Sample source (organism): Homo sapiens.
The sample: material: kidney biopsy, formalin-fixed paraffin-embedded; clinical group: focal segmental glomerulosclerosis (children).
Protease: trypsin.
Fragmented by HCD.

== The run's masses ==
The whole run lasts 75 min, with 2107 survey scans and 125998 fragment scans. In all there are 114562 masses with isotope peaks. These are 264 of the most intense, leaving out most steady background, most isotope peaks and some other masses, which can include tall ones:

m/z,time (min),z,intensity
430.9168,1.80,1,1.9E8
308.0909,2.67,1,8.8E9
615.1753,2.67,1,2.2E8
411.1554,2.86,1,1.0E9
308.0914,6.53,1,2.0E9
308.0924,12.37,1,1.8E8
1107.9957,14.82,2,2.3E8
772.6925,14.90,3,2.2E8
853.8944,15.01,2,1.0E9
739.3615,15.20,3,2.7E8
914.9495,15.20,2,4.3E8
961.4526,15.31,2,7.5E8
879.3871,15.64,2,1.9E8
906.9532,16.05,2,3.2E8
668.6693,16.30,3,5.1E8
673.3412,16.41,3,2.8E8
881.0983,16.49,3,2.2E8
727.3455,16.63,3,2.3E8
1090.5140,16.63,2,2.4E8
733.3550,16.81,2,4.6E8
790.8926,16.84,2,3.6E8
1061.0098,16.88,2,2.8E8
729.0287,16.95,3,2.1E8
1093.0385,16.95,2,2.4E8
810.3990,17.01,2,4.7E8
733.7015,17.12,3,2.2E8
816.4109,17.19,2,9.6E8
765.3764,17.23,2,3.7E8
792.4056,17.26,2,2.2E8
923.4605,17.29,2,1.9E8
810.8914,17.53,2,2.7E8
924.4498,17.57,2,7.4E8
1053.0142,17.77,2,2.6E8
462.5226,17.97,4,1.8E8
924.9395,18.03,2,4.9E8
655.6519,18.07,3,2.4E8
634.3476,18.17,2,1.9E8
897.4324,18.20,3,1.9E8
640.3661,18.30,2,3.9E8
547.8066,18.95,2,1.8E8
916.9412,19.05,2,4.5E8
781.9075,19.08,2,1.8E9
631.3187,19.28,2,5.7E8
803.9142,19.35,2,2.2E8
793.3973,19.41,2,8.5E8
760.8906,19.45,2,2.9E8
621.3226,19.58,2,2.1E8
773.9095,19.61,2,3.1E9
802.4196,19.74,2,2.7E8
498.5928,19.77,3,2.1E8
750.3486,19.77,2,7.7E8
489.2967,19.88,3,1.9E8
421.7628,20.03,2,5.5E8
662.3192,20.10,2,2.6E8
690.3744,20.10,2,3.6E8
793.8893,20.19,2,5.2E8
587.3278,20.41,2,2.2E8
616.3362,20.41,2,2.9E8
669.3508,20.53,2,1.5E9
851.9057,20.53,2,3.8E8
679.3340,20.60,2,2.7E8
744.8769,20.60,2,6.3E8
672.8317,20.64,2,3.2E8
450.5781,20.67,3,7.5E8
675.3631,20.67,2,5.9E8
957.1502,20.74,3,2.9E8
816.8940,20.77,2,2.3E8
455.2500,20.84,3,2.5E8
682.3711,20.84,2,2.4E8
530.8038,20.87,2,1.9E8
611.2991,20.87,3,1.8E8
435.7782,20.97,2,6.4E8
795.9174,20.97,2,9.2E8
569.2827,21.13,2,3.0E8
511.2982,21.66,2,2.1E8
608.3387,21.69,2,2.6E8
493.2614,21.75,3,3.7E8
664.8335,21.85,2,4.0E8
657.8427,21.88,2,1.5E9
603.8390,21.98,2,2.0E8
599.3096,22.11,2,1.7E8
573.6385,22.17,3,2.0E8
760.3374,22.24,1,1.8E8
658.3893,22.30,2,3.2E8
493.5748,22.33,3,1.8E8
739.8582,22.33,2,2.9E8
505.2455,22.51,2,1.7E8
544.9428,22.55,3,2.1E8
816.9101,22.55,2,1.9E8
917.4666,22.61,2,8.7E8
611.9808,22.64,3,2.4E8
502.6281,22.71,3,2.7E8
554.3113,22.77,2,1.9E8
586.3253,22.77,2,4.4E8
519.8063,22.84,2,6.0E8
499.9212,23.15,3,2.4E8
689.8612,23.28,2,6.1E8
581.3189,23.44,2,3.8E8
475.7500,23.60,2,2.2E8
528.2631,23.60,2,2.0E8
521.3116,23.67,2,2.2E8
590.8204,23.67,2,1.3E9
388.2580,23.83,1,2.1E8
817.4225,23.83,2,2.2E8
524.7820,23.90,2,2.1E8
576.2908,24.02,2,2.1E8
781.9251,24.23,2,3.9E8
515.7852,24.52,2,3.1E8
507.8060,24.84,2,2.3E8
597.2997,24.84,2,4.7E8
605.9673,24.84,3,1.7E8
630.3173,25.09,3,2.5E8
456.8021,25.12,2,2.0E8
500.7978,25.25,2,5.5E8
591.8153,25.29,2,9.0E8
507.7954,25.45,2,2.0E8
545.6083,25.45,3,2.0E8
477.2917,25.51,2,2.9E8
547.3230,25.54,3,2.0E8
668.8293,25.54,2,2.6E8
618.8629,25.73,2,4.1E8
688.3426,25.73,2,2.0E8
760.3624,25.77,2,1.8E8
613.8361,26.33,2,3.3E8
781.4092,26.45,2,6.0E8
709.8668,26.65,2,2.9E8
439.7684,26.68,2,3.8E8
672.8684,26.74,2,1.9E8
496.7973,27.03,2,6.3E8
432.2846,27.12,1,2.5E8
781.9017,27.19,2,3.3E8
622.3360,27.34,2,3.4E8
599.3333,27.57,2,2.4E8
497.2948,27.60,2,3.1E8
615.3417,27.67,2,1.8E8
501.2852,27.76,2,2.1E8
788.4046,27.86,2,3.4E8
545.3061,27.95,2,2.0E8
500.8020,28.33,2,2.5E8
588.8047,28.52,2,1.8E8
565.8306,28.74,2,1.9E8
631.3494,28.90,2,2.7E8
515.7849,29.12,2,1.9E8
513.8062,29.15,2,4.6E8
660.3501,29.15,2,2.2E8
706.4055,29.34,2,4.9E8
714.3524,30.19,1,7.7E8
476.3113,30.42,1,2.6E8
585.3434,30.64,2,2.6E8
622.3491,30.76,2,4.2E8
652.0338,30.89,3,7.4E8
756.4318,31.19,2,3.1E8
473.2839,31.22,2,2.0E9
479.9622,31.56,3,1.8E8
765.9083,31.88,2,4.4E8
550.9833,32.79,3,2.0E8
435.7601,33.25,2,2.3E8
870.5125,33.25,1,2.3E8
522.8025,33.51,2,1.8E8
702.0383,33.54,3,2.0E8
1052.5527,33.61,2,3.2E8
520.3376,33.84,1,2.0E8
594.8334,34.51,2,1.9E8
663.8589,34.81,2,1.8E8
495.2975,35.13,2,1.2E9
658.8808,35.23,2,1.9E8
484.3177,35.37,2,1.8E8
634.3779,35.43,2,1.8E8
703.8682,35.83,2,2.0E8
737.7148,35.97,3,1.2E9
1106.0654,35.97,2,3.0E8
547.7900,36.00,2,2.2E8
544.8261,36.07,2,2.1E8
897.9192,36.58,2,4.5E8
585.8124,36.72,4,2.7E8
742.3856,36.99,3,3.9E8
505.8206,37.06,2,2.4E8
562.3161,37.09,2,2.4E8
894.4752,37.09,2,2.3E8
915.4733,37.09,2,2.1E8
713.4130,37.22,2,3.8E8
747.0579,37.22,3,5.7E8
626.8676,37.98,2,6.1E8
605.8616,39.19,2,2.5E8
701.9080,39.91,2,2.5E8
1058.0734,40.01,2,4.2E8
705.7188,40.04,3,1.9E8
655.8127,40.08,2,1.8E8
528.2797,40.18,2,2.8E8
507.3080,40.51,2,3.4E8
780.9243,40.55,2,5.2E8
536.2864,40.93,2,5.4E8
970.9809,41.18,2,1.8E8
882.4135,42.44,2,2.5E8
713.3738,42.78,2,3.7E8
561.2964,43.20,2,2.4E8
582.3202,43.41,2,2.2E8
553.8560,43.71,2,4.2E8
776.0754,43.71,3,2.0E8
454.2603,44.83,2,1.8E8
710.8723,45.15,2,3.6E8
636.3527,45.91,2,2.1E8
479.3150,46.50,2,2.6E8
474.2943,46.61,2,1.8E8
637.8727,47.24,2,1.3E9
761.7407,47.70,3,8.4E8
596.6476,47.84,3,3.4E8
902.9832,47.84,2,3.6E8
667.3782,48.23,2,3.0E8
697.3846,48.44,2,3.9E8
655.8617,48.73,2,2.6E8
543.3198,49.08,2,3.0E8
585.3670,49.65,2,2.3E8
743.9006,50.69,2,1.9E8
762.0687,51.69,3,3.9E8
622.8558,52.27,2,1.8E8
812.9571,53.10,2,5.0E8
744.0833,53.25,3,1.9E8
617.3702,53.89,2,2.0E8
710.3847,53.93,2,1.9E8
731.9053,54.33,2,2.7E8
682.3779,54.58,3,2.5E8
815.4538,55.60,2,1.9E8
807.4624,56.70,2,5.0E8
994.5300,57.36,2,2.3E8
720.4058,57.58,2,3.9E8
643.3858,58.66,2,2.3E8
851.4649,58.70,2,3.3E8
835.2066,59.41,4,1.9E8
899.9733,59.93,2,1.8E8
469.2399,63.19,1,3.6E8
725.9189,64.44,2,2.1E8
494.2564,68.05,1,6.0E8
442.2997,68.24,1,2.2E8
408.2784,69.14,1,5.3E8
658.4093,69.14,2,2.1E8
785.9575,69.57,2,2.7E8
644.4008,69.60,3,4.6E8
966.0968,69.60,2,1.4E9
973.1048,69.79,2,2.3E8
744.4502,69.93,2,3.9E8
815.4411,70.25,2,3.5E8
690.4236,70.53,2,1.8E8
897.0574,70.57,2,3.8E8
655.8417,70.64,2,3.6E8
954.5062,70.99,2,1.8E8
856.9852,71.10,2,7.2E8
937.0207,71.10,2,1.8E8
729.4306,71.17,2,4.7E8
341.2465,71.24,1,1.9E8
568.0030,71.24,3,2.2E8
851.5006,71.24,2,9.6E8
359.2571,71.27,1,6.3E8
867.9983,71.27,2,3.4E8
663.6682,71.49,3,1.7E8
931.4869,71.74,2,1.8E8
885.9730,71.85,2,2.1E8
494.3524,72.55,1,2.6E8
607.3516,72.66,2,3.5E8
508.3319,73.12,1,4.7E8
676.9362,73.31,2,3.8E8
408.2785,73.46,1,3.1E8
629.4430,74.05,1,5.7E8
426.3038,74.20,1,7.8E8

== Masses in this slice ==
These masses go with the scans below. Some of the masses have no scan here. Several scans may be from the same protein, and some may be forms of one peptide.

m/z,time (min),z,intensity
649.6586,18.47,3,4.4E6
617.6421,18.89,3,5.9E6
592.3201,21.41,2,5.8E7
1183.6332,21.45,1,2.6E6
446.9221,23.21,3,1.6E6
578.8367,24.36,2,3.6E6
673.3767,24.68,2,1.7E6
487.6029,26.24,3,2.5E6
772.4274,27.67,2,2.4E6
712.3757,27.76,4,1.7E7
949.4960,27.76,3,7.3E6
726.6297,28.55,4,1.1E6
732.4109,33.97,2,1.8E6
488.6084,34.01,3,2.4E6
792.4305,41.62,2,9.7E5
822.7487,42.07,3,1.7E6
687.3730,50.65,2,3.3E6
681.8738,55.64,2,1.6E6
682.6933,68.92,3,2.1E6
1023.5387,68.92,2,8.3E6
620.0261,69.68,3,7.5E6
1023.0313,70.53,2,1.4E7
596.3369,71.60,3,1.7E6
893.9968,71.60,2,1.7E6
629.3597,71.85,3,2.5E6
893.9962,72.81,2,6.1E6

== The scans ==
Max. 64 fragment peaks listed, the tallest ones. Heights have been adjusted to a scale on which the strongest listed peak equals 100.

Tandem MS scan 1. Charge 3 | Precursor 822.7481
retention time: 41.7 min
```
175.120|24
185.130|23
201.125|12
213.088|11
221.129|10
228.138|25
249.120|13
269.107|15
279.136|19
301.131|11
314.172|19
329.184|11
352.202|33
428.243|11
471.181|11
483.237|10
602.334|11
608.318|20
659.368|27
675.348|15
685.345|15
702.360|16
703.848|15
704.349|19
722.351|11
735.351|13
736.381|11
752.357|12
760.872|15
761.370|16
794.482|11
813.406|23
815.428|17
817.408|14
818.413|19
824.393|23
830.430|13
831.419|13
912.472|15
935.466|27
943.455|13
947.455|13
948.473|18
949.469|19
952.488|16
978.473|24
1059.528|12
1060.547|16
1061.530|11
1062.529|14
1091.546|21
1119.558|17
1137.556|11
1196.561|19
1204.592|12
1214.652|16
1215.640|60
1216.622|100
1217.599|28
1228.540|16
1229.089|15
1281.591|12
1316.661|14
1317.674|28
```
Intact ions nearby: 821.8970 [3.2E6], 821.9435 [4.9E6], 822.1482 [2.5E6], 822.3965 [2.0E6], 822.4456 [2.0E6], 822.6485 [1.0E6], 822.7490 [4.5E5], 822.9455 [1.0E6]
Fragment annotation: 175.120 -> y1, 702.360 -> y6, 815.428 -> y7, 952.488 -> y8, 1137.556 -> y10, 947.455 -> b8, 1061.530 -> b9, 279.136 -> y5-17^2, 935.466 -> y8-17, 1119.558 -> y10-18, 1062.529 -> b9+i
Peptide: VSELE[Methyl]DFINGPNNAHIQQVGDR
Probability correct: 10%
Not ruled out: VSE[Methyl]LEDFINGPNNAHIQQVGDR (10%); VSELED[Methyl]FINGPNNAHIQQVGDR (10%)
Same sequence; the site is what is uncertain.

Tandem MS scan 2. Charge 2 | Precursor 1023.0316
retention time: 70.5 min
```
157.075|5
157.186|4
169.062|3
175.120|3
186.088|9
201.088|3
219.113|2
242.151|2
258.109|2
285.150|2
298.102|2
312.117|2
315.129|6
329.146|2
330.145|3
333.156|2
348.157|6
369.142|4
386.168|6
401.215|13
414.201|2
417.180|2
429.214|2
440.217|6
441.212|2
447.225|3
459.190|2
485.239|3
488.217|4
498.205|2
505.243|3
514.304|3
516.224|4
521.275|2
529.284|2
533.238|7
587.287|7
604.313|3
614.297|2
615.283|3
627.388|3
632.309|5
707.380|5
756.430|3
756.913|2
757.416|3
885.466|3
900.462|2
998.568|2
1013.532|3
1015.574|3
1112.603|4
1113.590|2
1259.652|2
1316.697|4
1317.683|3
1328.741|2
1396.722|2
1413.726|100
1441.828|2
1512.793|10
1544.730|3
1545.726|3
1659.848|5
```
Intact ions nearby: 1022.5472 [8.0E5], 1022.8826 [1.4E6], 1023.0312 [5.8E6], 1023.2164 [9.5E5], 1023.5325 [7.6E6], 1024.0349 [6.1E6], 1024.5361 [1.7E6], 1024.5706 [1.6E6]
Fragment annotation: 175.120 -> y1, 401.215 -> y3, 514.304 -> y4, 627.388 -> y5, 756.430 -> y6, 885.466 -> y7, 998.568 -> y8, 1112.603 -> y9, 1259.652 -> y10, 1316.697 -> y11, 1413.726 -> y12, 707.380 -> y12^2, 1512.793 -> y13, 756.913 -> y13^2, 186.088 -> b2, 315.129 -> b3, 386.168 -> b4, 533.238 -> b5, 632.309 -> b6, 1396.722 -> y12-17, 169.062 -> b2-17, 298.102 -> b3-17, 369.142 -> b4-17, 614.297 -> b6-18, 615.283 -> b6-17, 505.243 -> a5, 604.313 -> a6, 201.088 -> internal EA, 219.113 -> internal AF, 258.109 -> internal QE, 329.146 -> internal QEA, 330.145 -> internal EAF-18, 348.157 -> internal EAF, 447.225 -> internal EAFV, 529.284 -> internal PGFNI, 757.416 -> y13^2+i
Peptide: GQEAFVPGFNIEELLPER
Probability correct: 99%

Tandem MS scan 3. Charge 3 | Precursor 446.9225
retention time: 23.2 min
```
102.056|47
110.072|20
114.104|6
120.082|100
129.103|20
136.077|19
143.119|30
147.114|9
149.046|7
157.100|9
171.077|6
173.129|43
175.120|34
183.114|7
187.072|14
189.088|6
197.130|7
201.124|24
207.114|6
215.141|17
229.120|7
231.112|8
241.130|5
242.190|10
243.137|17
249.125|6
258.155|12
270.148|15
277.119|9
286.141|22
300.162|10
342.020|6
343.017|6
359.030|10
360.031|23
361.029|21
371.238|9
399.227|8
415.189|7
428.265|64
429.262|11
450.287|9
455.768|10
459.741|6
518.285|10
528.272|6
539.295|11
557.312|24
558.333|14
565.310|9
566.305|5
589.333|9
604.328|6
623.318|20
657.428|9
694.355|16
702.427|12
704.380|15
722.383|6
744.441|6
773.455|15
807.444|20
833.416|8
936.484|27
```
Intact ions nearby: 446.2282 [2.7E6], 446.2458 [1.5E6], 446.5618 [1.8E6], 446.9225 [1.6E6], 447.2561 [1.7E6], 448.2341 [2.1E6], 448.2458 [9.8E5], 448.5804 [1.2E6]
Fragment annotation: 175.120 -> y1, 518.285 -> y4, 589.333 -> y5, 702.427 -> y6, 773.455 -> y7, 455.768 -> y8^2, 243.137 -> b2, 566.305 -> b5, 604.328 -> y11-18^2, 215.141 -> a2, 102.056 -> E immonium, 110.072 -> H immonium
Peptide: IEVSHALALTER
Probability correct: 99%
Probable second peptide in the scan: ISTVELEDFKR (3+), giving 201.124 -> b2, 450.287 -> y3, 565.310 -> y4, 694.355 -> y5, 807.444 -> y6, 936.484 -> y7

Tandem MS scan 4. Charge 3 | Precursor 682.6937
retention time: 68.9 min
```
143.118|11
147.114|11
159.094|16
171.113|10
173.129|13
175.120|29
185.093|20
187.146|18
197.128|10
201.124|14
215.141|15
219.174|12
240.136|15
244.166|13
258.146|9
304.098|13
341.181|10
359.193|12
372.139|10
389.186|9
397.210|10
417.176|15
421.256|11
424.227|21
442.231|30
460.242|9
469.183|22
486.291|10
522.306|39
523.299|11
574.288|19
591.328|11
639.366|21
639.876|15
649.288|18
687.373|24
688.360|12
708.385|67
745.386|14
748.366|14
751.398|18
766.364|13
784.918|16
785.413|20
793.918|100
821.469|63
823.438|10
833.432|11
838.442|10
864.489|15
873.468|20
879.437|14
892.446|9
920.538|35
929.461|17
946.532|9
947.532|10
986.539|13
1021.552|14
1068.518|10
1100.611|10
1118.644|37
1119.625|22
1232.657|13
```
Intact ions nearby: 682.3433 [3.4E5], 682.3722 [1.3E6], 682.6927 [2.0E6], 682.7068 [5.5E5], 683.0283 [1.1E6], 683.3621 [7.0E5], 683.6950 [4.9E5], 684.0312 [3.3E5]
Fragment annotation: 175.120 -> y1, 421.256 -> y3, 522.306 -> y4, 708.385 -> y5, 821.469 -> y6, 920.538 -> y7, 1118.644 -> y9, 745.386 -> y12^2, 793.918 -> y13^2, 258.146 -> b3, 359.193 -> b4, 460.242 -> b5, 784.918 -> y13-18^2, 785.413 -> y13-17^2, 240.136 -> b3-18, 341.181 -> b4-18, 442.231 -> b5-18, 173.129 -> internal SL-28, 187.146 -> internal LT-28, 197.128 -> internal LT-18, 201.124 -> internal SL, 215.141 -> internal LT, 397.210 -> internal TTPP, 159.094 -> W immonium
Peptide: GSLTTPPC[Carbamidomethyl]NPTVLWTVFR
Probability correct: 99%

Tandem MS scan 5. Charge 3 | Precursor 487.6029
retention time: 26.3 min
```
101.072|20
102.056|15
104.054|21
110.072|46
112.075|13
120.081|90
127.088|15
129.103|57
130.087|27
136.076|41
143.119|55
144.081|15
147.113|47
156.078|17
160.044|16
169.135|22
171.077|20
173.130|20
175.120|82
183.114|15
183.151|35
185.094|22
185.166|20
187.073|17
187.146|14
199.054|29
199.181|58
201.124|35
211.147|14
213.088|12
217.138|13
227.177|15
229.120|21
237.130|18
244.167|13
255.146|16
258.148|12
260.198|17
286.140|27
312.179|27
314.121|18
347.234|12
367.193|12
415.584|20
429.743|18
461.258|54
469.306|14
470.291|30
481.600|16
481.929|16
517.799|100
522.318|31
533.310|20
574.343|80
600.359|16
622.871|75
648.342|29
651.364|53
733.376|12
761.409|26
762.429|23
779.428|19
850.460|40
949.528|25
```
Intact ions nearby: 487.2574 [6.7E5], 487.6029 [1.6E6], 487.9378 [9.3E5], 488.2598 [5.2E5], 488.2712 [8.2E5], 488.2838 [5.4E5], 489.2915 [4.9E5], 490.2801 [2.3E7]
Fragment annotation: 175.120 -> y1, 651.364 -> y5, 461.258 -> y7^2, 517.799 -> y8^2, 574.343 -> y9^2, 622.871 -> y10^2, 415.584 -> y10^3, 160.044 -> b1, 314.121 -> b3, 199.054 -> b2-18, 481.600 -> parent-18^3, 481.929 -> parent-17^3, 102.056 -> E immonium, 104.054 -> M immonium, 110.072 -> H immonium
Peptide: [Formyl]-MGPLINRPHLER
Probability correct: 90%

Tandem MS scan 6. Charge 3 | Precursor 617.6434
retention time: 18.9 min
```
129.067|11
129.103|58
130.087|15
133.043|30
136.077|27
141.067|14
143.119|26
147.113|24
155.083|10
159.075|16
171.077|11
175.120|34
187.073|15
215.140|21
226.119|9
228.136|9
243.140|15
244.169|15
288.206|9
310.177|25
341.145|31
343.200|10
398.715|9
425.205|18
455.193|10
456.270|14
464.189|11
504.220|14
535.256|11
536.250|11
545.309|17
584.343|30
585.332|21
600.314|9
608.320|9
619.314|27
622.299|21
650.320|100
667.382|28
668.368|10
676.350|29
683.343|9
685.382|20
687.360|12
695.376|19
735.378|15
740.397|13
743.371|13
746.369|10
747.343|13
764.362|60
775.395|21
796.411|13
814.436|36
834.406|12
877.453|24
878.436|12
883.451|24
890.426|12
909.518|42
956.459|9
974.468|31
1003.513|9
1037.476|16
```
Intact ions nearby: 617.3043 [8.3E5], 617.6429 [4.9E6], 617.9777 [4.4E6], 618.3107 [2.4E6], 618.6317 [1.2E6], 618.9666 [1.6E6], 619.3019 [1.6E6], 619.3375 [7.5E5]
Fragment annotation: 147.113 -> y1, 310.177 -> y2, 425.205 -> y3, 650.320 -> y5, 764.362 -> y6, 877.453 -> y7, 1037.476 -> y8, 343.200 -> b3, 584.343 -> b6, 814.436 -> b8, 974.468 -> b9, 129.103 -> y1-18, 130.087 -> y1-17, 535.256 -> y4-18, 747.343 -> y6-17, 667.382 -> b7-18, 668.368 -> b7-17, 398.715 -> b8-18^2, 956.459 -> b9-18, 129.067 -> internal GA, 226.119 -> internal PQ, 228.136 -> internal IN, 341.145 -> internal PQD, 455.193 -> internal NPQD, 133.043 -> C(cam) immonium, 136.077 -> Y immonium
Peptide: AK[Methyl]ELGATEC[Carbamidomethyl]INPQDYK
Probability correct: 65%
Not ruled out: AKE[Methyl]LGATEC[Carbamidomethyl]INPQDYK (25%)
Same sequence; the site is what is uncertain.

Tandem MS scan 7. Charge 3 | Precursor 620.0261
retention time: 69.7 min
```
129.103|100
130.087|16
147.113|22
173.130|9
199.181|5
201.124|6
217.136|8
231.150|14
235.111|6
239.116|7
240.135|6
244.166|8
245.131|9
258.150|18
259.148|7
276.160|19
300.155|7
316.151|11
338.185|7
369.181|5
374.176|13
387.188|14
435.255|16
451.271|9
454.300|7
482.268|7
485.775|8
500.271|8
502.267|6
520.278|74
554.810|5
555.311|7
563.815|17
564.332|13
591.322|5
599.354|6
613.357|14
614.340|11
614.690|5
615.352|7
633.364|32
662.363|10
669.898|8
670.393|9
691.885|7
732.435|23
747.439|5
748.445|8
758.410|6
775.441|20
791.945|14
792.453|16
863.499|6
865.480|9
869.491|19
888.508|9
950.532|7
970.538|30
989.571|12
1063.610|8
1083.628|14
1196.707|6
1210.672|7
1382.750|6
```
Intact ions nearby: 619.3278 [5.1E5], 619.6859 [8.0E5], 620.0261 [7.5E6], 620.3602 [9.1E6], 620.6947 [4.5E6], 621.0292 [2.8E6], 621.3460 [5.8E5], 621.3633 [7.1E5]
Fragment annotation: 147.113 -> y1, 276.160 -> y2, 520.278 -> y4, 633.364 -> y5, 732.435 -> y6, 869.491 -> y7, 435.255 -> y7^2, 970.538 -> y8, 485.775 -> y8^2, 1083.628 -> y9, 1196.707 -> y10, 1382.750 -> y12, 691.885 -> y12^2, 865.480 -> y15^2, 591.322 -> b5, 662.363 -> b6, 775.441 -> b7, 888.508 -> b8, 989.571 -> b9, 563.815 -> b10^2, 613.357 -> b11^2, 669.898 -> b12^2, 791.945 -> b14^2, 129.103 -> y1-18, 130.087 -> y1-17, 258.150 -> y2-18, 502.267 -> y4-18, 615.352 -> y5-18, 259.148 -> b2-17, 758.410 -> b7-17, 554.810 -> b10-18^2, 555.311 -> b10-17^2, 747.439 -> a7, 614.340 -> parent-17^3, 173.130 -> internal SL-28, 201.124 -> internal SL, 217.136 -> internal PF-28, 239.116 -> internal TH, 245.131 -> internal PF, 300.155 -> internal LDA, 316.151 -> internal SLD, 338.185 -> internal THV, 374.176 -> internal PFE, 387.188 -> internal SLDA, 451.271 -> internal ITHV, 792.453 -> b14^2+i
Peptide: KFSLDALITHVLPFEK
Probability correct: 99%

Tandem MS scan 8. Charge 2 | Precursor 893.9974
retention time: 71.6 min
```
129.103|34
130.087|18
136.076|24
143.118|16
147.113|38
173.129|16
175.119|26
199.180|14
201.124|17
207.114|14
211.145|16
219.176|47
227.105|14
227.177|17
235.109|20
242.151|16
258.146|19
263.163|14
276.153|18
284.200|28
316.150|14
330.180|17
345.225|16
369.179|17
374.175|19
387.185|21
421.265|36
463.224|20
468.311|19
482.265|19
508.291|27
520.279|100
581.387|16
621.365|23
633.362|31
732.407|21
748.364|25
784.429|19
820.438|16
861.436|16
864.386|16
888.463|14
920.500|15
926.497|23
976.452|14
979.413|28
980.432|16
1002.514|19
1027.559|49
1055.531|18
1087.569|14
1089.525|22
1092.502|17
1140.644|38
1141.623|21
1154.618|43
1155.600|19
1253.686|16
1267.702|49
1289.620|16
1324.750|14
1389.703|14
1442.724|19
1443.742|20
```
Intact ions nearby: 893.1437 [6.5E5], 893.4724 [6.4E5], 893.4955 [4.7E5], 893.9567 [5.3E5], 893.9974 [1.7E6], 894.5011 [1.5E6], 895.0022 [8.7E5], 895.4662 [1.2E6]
Against scan 7, this peptide measures about 71.08 Da lighter. Recurring here: that scan's y1, y2, y4 and y5.
Fragment annotation: 147.113 -> y1, 276.153 -> y2, 520.279 -> y4, 633.362 -> y5, 926.497 -> y7, 1027.559 -> y8, 1140.644 -> y9, 1324.750 -> y11, 235.109 -> b2, 463.224 -> b4, 1055.531 -> b9, 1154.618 -> b10, 1267.702 -> b11, 129.103 -> y1-18, 130.087 -> y1-17, 258.146 -> y2-18, 330.180 -> b3-18, 207.114 -> a2, 316.150 -> internal SLD, 508.291 -> internal ITH[Carbamidomethyl]V
Peptide: FSLDALITH[Carbamidomethyl]VLPFEK
Probability correct: 90%

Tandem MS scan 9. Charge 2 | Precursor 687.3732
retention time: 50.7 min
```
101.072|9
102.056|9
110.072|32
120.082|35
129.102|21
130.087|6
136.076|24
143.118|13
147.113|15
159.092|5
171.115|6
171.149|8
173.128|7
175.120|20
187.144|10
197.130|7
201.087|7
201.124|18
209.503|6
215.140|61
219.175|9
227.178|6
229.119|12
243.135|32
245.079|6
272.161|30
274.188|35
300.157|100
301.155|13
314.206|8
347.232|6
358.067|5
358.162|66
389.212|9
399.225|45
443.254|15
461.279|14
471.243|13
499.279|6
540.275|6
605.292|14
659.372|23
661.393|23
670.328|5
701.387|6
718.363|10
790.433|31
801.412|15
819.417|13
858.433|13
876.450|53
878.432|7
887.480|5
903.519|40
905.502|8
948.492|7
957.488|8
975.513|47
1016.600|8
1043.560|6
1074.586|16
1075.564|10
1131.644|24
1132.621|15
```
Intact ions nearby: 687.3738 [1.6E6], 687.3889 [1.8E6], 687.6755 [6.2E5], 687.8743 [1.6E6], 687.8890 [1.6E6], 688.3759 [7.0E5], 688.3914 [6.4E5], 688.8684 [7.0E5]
Fragment annotation: 175.120 -> y1, 274.188 -> y2, 389.212 -> y3, 605.292 -> y5, 718.363 -> y6, 819.417 -> y7, 876.450 -> y8, 975.513 -> y9, 1074.586 -> y10, 201.087 -> b2, 300.157 -> b3, 399.225 -> b4, 801.412 -> y7-18, 858.433 -> y8-18, 957.488 -> y9-18, 102.056 -> a1, 272.161 -> a3
Peptide: [Formyl]-TAVVVGTITDDVR
Probability correct: 85%

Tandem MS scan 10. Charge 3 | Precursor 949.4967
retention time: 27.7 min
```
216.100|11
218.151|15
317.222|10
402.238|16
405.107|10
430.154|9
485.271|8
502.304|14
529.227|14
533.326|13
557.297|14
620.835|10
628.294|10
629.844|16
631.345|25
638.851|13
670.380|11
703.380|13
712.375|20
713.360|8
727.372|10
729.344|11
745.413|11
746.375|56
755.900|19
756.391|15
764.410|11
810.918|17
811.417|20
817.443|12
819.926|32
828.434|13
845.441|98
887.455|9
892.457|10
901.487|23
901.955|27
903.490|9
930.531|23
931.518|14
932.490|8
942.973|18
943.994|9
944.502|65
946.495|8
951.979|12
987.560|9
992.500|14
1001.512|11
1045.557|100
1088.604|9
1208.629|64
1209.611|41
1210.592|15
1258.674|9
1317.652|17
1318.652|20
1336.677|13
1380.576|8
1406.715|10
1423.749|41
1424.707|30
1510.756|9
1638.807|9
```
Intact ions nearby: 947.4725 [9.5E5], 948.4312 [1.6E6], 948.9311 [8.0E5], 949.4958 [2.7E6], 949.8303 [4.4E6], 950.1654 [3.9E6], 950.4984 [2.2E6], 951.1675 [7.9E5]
Fragment annotation: 218.151 -> y2, 317.222 -> y3, 502.304 -> y5, 631.345 -> y6, 746.375 -> y7, 845.441 -> y8, 944.502 -> y9, 1045.557 -> y10, 1208.629 -> y11, 1336.677 -> y12, 533.326 -> b5, 670.380 -> b6, 817.443 -> b7, 930.531 -> b8, 987.560 -> b9, 1088.604 -> b10, 638.851 -> b12^2, 1423.749 -> b13, 712.375 -> b13^2, 1510.756 -> b14, 755.900 -> b14^2, 1638.807 -> b15, 819.926 -> b15^2, 951.979 -> b17^2, 1001.512 -> b18^2, 485.271 -> y5-17, 729.344 -> y7-17, 1318.652 -> y12-18, 1258.674 -> b12-18, 629.844 -> b12-18^2, 1406.715 -> b13-17, 703.380 -> b13-18^2, 810.918 -> b15-18^2, 811.417 -> b15-17^2, 892.457 -> b16-18^2, 942.973 -> b17-18^2, 992.500 -> b18-18^2, 216.100 -> internal SQ, 745.413 -> internal PIHHFL
Peptide: GKPIHHFLGTSTFSQYTVVDENAVAK
Probability correct: 99%

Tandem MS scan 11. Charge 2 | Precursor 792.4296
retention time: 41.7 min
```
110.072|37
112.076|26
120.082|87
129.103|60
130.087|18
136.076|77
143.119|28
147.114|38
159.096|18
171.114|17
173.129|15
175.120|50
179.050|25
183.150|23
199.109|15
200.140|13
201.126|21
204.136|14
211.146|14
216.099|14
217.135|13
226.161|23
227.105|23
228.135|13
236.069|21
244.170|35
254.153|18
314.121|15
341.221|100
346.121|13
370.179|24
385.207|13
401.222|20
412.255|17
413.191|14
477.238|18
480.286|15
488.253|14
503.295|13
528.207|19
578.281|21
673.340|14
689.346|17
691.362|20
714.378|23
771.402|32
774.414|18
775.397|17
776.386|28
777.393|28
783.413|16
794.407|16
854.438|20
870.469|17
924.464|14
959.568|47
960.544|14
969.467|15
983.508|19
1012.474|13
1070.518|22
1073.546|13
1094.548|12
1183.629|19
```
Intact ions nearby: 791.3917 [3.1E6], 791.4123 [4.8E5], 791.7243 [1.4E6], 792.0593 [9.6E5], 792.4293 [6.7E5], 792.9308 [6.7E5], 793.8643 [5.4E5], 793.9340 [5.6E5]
Fragment annotation: 147.114 -> y1, 244.170 -> y2, 341.221 -> y3, 412.255 -> y4, 983.508 -> y9, 1183.629 -> y11, 714.378 -> y13^2, 254.153 -> b2, 401.222 -> b3, 488.253 -> b4, 130.087 -> y1-17, 578.281 -> b10-17^2, 129.103 -> a1, 783.413 -> parent-18^2, 477.238 -> internal FSIE, 120.082 -> F immonium
Peptide: K[Formyl]PFSIEDVEVAPPK
Probability correct: 90%

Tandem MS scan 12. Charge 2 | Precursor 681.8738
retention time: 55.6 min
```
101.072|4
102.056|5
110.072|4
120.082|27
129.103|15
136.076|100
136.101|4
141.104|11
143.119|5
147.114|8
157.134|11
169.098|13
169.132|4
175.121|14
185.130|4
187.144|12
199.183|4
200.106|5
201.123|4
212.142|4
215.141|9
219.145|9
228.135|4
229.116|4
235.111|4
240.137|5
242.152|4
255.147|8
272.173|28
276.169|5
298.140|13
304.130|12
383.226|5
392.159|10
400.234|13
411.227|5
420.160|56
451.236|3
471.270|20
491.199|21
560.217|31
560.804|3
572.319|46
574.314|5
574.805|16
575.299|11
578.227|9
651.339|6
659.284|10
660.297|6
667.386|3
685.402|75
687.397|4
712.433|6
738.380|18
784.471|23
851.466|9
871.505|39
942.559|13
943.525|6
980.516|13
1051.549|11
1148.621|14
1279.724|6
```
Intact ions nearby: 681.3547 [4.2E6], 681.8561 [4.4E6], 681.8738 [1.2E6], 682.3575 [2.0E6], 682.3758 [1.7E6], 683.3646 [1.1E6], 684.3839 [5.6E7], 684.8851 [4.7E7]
Fragment annotation: 175.121 -> y1, 451.236 -> y3, 651.339 -> y5, 738.380 -> y6, 851.466 -> y7, 980.516 -> y8, 1051.549 -> y9, 1148.621 -> y10, 574.805 -> y10^2, 215.141 -> b2, 383.226 -> b4, 187.144 -> a2, 102.056 -> E immonium, 120.082 -> F immonium
Peptide: ITPAEISSLFER
Probability correct: 99%

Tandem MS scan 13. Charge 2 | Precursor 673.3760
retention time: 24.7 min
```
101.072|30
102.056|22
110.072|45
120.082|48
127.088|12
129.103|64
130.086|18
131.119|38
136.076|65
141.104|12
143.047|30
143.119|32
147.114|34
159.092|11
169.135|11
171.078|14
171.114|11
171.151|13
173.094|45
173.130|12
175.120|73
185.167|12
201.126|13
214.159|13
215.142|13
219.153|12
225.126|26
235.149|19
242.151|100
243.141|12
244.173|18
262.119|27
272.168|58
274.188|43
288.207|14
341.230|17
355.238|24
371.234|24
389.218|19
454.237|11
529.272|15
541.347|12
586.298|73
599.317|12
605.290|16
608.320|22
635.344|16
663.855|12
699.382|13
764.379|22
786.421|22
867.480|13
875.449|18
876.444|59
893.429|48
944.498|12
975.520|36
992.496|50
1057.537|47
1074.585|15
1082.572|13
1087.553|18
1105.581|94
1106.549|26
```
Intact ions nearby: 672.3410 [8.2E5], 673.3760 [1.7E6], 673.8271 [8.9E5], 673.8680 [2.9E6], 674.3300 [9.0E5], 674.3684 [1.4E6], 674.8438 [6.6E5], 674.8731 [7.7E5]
Compared with scan 9, the neutral mass is about 27.99 Da lighter. Shared peaks include scan 9's y1, y2, y3, y5, y8, y9 and y10. Shifted by that mass: that scan's b2 to 173.094, b4 to 371.234.
Fragment annotation: 175.120 -> y1, 274.188 -> y2, 389.218 -> y3, 605.290 -> y5, 876.444 -> y8, 975.520 -> y9, 1074.585 -> y10, 173.094 -> b2, 371.234 -> b4, 1057.537 -> y10-17, 529.272 -> y10-17^2, 355.238 -> internal VVVG
Peptide: TAVVVGTITDDVR
Probability correct: 99%

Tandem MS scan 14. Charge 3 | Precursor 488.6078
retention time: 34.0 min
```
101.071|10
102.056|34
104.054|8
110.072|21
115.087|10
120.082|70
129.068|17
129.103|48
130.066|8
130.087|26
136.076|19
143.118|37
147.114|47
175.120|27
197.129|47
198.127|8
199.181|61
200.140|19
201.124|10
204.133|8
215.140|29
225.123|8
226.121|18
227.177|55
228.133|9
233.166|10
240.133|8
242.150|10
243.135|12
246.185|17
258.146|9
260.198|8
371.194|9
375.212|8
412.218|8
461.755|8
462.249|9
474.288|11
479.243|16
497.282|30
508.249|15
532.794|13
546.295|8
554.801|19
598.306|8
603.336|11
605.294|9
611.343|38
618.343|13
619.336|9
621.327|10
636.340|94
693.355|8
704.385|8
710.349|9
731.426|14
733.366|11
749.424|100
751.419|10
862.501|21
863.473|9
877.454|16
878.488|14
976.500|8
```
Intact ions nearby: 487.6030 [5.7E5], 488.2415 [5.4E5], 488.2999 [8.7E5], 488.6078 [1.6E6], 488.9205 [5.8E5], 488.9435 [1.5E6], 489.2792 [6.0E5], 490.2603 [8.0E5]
Fragment annotation: 147.114 -> y1, 246.185 -> y2, 603.336 -> y5, 704.385 -> y6, 497.282 -> y8^2, 554.801 -> y9^2, 611.343 -> y10^2, 243.135 -> b2, 129.103 -> y1-18, 130.087 -> y1-17, 225.123 -> b2-18, 102.056 -> a1, 215.140 -> a2, 120.082 -> F immonium
Peptide: EILDK[Methyl]FTEEVVK
Probability correct: 85%

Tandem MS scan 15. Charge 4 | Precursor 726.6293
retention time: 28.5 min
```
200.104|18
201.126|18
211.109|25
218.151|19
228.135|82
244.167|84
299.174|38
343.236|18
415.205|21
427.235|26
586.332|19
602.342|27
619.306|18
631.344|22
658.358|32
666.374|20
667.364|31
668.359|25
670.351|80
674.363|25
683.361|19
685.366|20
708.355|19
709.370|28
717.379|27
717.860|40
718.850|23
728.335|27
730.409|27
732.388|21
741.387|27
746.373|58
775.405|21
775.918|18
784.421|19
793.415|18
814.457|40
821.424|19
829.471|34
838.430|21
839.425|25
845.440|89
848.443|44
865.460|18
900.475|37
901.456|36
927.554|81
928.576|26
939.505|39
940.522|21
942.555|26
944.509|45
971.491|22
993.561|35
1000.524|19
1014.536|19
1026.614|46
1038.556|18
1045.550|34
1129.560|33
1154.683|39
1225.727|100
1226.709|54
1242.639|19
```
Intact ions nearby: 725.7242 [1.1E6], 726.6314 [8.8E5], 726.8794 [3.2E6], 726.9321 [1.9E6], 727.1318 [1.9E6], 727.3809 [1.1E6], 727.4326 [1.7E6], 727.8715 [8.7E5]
Fragment annotation: 218.151 -> y2, 631.344 -> y6, 746.373 -> y7, 845.440 -> y8, 944.509 -> y9, 1045.550 -> y10, 667.364 -> b12^2, 784.421 -> b14^2, 848.443 -> b15^2, 839.425 -> b22^3, 201.126 -> y2-17, 658.358 -> b12-18^2, 732.388 -> b13-17^2, 775.405 -> b14-18^2, 971.491 -> b17-18^2
Peptide: GKPIH[Carbamidomethyl]HFLGTSTFSQYTVVDENAVAK
Probability correct: 15%
Not ruled out: GKPIHH[Carbamidomethyl]FLGTSTFSQYTVVDENAVAK (15%)
Same sequence; the site is what is uncertain.

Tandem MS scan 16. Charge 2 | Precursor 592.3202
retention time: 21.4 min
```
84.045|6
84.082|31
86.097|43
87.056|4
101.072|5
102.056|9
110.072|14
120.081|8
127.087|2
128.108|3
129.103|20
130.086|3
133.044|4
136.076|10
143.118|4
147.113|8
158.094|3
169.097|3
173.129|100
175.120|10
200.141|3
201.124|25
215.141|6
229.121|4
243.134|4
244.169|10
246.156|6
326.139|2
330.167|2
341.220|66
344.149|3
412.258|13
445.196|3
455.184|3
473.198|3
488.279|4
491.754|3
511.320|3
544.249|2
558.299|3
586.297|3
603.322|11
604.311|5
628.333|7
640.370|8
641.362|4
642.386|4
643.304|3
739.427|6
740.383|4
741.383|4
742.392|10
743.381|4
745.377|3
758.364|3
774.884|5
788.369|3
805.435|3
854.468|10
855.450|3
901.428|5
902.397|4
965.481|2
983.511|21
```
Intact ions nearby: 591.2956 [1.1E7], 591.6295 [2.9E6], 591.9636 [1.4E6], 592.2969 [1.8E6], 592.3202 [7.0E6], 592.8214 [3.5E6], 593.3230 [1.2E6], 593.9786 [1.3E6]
Relative to scan 11, this peptide measures about 400.22 Da lighter. Recurring here: that scan's y1, y2, y3, y4 and y9.
Fragment annotation: 147.113 -> y1, 244.169 -> y2, 341.220 -> y3, 412.258 -> y4, 511.320 -> y5, 640.370 -> y6, 854.468 -> y8, 983.511 -> y9, 201.124 -> b2, 330.167 -> b3, 445.196 -> b4, 129.103 -> y1-18, 130.086 -> y1-17, 173.129 -> a2, 169.097 -> internal AP, 215.141 -> internal IE-28, 229.121 -> internal VE, 243.134 -> internal IE, 326.139 -> internal EDV-18, 344.149 -> internal EDV, 84.045 -> E-18 immonium, 84.082 -> K-17 immonium, 86.097 -> L/I immonium, 102.056 -> E immonium
Peptide: SIEDVEVAPPK
Probability correct: 99%

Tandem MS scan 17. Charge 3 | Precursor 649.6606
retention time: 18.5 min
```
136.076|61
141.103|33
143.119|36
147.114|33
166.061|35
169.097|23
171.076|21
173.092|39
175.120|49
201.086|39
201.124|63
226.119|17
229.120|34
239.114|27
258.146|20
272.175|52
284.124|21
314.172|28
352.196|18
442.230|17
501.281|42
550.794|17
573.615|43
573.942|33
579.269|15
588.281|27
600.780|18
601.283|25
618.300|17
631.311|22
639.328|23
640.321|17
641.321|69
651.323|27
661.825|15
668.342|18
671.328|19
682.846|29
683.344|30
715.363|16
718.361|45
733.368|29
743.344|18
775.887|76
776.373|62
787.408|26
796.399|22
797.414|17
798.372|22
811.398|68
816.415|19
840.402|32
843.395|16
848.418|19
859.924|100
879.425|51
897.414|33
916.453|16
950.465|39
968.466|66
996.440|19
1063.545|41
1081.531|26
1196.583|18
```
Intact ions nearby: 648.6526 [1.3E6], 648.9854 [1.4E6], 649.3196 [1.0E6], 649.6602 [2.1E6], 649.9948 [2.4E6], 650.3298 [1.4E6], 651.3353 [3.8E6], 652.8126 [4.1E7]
Fragment annotation: 175.120 -> y1, 501.281 -> y5, 639.328 -> y12^2, 682.846 -> y13^2, 718.361 -> y14^2, 775.887 -> y15^2, 811.398 -> y16^2, 859.924 -> y17^2, 573.615 -> y17^3, 229.120 -> b2, 1081.531 -> b11-18, 201.124 -> a2, 284.124 -> internal PAD, 683.344 -> y13^2+i
Peptide: VEPADASGTEK[Methyl]AFEPATGR
Probability correct: 60%
Not ruled out: VEPADASGTE[Methyl]KAFEPATGR (25%)
Same sequence; the site is what is uncertain.

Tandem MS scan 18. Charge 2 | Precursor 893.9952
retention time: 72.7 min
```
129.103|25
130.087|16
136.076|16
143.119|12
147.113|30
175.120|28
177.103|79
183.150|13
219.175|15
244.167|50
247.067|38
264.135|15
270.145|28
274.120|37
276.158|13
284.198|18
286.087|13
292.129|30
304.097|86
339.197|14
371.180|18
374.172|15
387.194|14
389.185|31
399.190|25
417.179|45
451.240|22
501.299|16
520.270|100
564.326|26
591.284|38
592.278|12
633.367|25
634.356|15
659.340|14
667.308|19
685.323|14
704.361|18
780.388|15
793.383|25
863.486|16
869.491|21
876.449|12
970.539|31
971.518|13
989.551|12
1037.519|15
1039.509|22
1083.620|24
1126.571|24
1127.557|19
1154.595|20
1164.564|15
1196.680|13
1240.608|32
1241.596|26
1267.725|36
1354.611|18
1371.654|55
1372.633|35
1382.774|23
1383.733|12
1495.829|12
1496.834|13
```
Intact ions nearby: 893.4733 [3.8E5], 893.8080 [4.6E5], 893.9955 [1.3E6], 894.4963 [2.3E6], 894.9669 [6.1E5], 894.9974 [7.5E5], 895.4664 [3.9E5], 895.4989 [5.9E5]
The same precursor as scan 8. A modification may sit on another residue here, which would move the fragments between the two sites. The peaks in common include that scan's b11, y1, y2, y4 and y5.
Fragment annotation: 147.113 -> y1, 276.158 -> y2, 520.270 -> y4, 633.367 -> y5, 869.491 -> y7, 970.539 -> y8, 1083.620 -> y9, 1382.774 -> y12, 1495.829 -> y13, 292.129 -> b2, 591.284 -> b5, 704.361 -> b6, 1267.725 -> b11, 634.356 -> b11^2, 129.103 -> y1-18, 130.087 -> y1-17, 274.120 -> b2-18, 177.103 -> a1, 264.135 -> a2, 374.172 -> internal PFE, 1496.834 -> y13+i
Peptide: [Carbamidomethyl]-FSLDALITHVLPFEK
Probability correct: 75%

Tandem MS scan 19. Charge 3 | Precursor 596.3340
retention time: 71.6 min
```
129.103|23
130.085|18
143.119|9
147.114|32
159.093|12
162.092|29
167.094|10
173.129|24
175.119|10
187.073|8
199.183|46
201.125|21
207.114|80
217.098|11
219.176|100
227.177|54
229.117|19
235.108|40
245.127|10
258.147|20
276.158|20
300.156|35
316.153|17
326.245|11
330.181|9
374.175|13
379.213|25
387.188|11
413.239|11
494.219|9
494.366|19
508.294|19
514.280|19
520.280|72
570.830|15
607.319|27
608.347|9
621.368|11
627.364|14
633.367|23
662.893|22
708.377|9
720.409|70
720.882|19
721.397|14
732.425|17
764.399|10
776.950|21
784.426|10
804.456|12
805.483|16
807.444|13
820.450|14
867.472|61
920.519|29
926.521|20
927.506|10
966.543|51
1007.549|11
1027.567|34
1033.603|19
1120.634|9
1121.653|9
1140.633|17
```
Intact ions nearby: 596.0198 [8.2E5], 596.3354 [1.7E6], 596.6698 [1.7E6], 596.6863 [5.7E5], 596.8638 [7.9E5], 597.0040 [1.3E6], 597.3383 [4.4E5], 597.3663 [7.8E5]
Same neutral mass as scan 8, at another charge and at about the same time. Shared peaks include that scan's b2, y1, y2, y4, y5, y8 and y9.
Fragment annotation: 147.114 -> y1, 276.158 -> y2, 520.280 -> y4, 633.367 -> y5, 732.425 -> y6, 926.521 -> y7, 1027.567 -> y8, 514.280 -> y8^2, 1140.633 -> y9, 570.830 -> y9^2, 627.364 -> y10^2, 662.893 -> y11^2, 720.409 -> y12^2, 776.950 -> y13^2, 820.450 -> y14^2, 235.108 -> b2, 129.103 -> y1-18, 130.085 -> y1-17, 258.147 -> y2-18, 217.098 -> b2-18, 330.181 -> b3-18, 207.114 -> a2, 300.156 -> internal LDA, 316.153 -> internal SLD, 374.175 -> internal PFE, 387.188 -> internal SLDA, 413.239 -> internal LDAL, 508.294 -> internal ITH[Carbamidomethyl]V
Peptide: FSLDALITH[Carbamidomethyl]VLPFEK
Probability correct: 90%

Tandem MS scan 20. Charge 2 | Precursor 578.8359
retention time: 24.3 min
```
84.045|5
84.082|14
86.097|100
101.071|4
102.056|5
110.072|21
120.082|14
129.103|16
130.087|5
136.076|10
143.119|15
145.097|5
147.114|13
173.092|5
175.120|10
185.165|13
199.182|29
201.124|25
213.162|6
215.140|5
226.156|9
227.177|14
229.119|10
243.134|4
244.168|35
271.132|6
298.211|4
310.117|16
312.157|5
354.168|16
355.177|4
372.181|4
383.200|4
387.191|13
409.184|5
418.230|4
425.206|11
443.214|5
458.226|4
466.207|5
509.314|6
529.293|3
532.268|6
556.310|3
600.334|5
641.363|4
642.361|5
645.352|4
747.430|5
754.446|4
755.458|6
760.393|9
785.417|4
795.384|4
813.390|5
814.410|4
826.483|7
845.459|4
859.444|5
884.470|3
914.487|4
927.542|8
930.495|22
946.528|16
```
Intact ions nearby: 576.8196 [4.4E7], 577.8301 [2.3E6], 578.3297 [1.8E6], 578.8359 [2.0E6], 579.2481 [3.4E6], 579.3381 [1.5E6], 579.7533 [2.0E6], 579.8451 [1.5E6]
Fragment annotation: 147.114 -> y1, 418.230 -> y3, 532.268 -> y4, 645.352 -> y5, 760.393 -> y6, 859.444 -> y7, 930.495 -> y8, 227.177 -> b2, 298.211 -> b3, 129.103 -> y1-18, 130.087 -> y1-17, 372.181 -> y6-17^2, 199.182 -> a2, 84.082 -> K-17 immonium, 86.097 -> L/I immonium
Peptide: IIAVDINK[Formyl]DK
Probability correct: 90%

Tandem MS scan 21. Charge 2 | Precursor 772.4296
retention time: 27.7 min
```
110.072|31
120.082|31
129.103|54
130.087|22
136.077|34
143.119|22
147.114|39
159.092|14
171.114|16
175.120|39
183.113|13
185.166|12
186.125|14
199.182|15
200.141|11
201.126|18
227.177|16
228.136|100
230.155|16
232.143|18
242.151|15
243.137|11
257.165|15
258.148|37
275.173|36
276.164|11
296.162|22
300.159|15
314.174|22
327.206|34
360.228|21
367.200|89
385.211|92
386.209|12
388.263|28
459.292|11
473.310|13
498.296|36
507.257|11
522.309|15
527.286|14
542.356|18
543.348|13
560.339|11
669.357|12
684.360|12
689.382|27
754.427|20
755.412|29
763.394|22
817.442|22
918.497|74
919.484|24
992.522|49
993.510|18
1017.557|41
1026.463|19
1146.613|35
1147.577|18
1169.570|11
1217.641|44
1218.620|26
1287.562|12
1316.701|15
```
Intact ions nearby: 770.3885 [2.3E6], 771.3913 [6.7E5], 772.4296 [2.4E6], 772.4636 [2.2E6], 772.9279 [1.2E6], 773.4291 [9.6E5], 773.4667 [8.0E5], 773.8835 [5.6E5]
Fragment annotation: 147.114 -> y1, 275.173 -> y2, 459.292 -> y4, 689.382 -> y6, 817.442 -> y7, 918.497 -> y8, 1017.557 -> y9, 1146.613 -> y10, 1217.641 -> y11, 1316.701 -> y12, 228.136 -> b2, 327.206 -> b3, 527.286 -> b5, 129.103 -> y1-18, 130.087 -> y1-17, 258.148 -> y2-17, 200.141 -> a2, 300.159 -> internal VAE
Peptide: LNVAEVTQSE[Methyl]IAQK
Probability correct: 45%

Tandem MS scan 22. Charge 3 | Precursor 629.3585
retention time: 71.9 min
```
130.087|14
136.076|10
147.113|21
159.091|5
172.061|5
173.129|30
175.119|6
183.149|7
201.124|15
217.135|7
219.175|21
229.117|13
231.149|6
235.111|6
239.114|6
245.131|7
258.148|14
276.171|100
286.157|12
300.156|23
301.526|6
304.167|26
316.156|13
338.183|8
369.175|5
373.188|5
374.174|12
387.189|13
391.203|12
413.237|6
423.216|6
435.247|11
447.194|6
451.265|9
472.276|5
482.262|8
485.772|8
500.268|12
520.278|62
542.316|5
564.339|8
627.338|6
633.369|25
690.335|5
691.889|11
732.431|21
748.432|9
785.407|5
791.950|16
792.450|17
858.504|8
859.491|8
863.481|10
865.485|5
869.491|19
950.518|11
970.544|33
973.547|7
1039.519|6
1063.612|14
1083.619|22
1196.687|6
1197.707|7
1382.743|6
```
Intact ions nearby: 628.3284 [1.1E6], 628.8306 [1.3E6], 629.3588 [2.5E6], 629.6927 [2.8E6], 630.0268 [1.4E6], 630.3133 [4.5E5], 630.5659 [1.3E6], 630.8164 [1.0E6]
Relative to scan 7, this peptide measures about 28.00 Da heavier. The peaks in common include that scan's y7, y7^2, y8, y8^2, y9, y10, y12^2 and y15^2.
Fragment annotation: 147.113 -> y1, 423.216 -> y3, 520.278 -> y4, 633.369 -> y5, 732.431 -> y6, 869.491 -> y7, 435.247 -> y7^2, 970.544 -> y8, 485.772 -> y8^2, 1083.619 -> y9, 542.316 -> y9^2, 1196.687 -> y10, 691.889 -> y12^2, 748.432 -> y13^2, 791.950 -> y14^2, 865.485 -> y15^2, 304.167 -> b2, 391.203 -> b3, 690.335 -> b6, 627.338 -> b11^2, 130.087 -> y1-17, 258.148 -> y2-18, 286.157 -> b2-18, 373.188 -> b3-18, 374.174 -> b3-17, 785.407 -> b7-18, 276.171 -> a2, 173.129 -> internal SL-28, 201.124 -> internal SL, 217.135 -> internal PF-28, 229.117 -> internal LD, 235.111 -> internal FS, 239.114 -> internal TH, 245.131 -> internal PF, 300.156 -> internal LDA, 338.183 -> internal THV, 387.189 -> internal SLDA, 413.237 -> internal LDAL, 451.265 -> internal ITHV, 792.450 -> y14^2+i
Peptide: K[Formyl]FSLDALITHVLPFEK
Probability correct: 70%
Not ruled out: [Formyl]-KFSLDALITHVLPFEK (20%)
Same sequence; the site is what is uncertain.

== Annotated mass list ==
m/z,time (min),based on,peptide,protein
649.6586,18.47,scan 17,VEPADASGTEK[Methyl]AFEPATGR (site uncertain),ALDH9A1
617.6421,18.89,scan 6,AK[Methyl]ELGATEC[Carbamidomethyl]INPQDYK (site uncertain),ADH1B (or a close relative)
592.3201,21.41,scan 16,SIEDVEVAPPK,ADH1B
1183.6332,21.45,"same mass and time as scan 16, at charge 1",SIEDVEVAPPK,ADH1B
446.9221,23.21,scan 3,IEVSHALALTER,HOXD8
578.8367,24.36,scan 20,IIAVDINK[Formyl]DK,ADH1B (or a close relative)
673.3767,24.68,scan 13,TAVVVGTITDDVR,RPL18
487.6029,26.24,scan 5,[Formyl]-MGPLINRPHLER,ALDH9A1
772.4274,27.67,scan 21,LNVAEVTQSE[Methyl]IAQK (only a guess),"PARVA, if the peptide is right"
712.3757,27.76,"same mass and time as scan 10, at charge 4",GKPIHHFLGTSTFSQYTVVDENAVAK,ADH1B
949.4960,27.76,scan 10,GKPIHHFLGTSTFSQYTVVDENAVAK,ADH1B
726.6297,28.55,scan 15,GKPIH[Carbamidomethyl]HFLGTSTFSQYTVVDENAVAK (only a guess),"ADH1B, if the peptide is right"
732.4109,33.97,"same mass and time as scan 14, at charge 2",EILDK[Methyl]FTEEVVK,ALDH9A1
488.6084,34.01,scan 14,EILDK[Methyl]FTEEVVK,ALDH9A1
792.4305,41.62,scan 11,K[Formyl]PFSIEDVEVAPPK,ADH1B
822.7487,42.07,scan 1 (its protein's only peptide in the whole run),VSELE[Methyl]DFINGPNNAHIQQVGDR (only a guess),"CLTCL1, if the peptide is right (rests on one peptide)"
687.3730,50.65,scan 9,[Formyl]-TAVVVGTITDDVR,RPL18
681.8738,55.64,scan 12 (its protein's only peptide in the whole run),ITPAEISSLFER,SHANK3 (rests on one peptide)
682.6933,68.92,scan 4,GSLTTPPC[Carbamidomethyl]NPTVLWTVFR,CA12
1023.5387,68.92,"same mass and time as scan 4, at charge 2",GSLTTPPC[Carbamidomethyl]NPTVLWTVFR,CA12
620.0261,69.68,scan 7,KFSLDALITHVLPFEK,ADH1B (or a close relative)
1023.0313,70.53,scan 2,GQEAFVPGFNIEELLPER,CA12
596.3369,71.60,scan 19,FSLDALITH[Carbamidomethyl]VLPFEK,ADH1B (or a close relative)
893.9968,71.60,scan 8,FSLDALITH[Carbamidomethyl]VLPFEK,ADH1B (or a close relative)
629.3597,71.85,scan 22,K[Formyl]FSLDALITHVLPFEK (site uncertain),ADH1B (or a close relative)
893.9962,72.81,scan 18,[Carbamidomethyl]-FSLDALITHVLPFEK (uncertain),"ADH1B (or a close relative), if the peptide is right"

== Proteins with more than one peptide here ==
- Scans 2 and 4: 2 peptides of Carbonic anhydrase 12 (CA12, O43570). These scans cover residues 197-214 and 223-240 of its 354 residues.
- Scans 5, 14 and 17: 3 peptides of 4-trimethylaminobutyraldehyde dehydrogenase (ALDH9A1, P49189). These scans cover residues 20-38, 299-310 and 327-338 of its 494 residues.
- Scans 6, 7, 8, 10, 11, 16, 19, 20 and 22: 7 peptides of All-trans-retinol dehydrogenase [NAD(+)] ADH1B (ADH1B, P00325). These scans cover residues 20-33, 135-160, 220-229, 233-248 and 340-355 of its 375 residues. 4 of the peptides could also come from a close relative. Scans 15 and 18 may belong here too.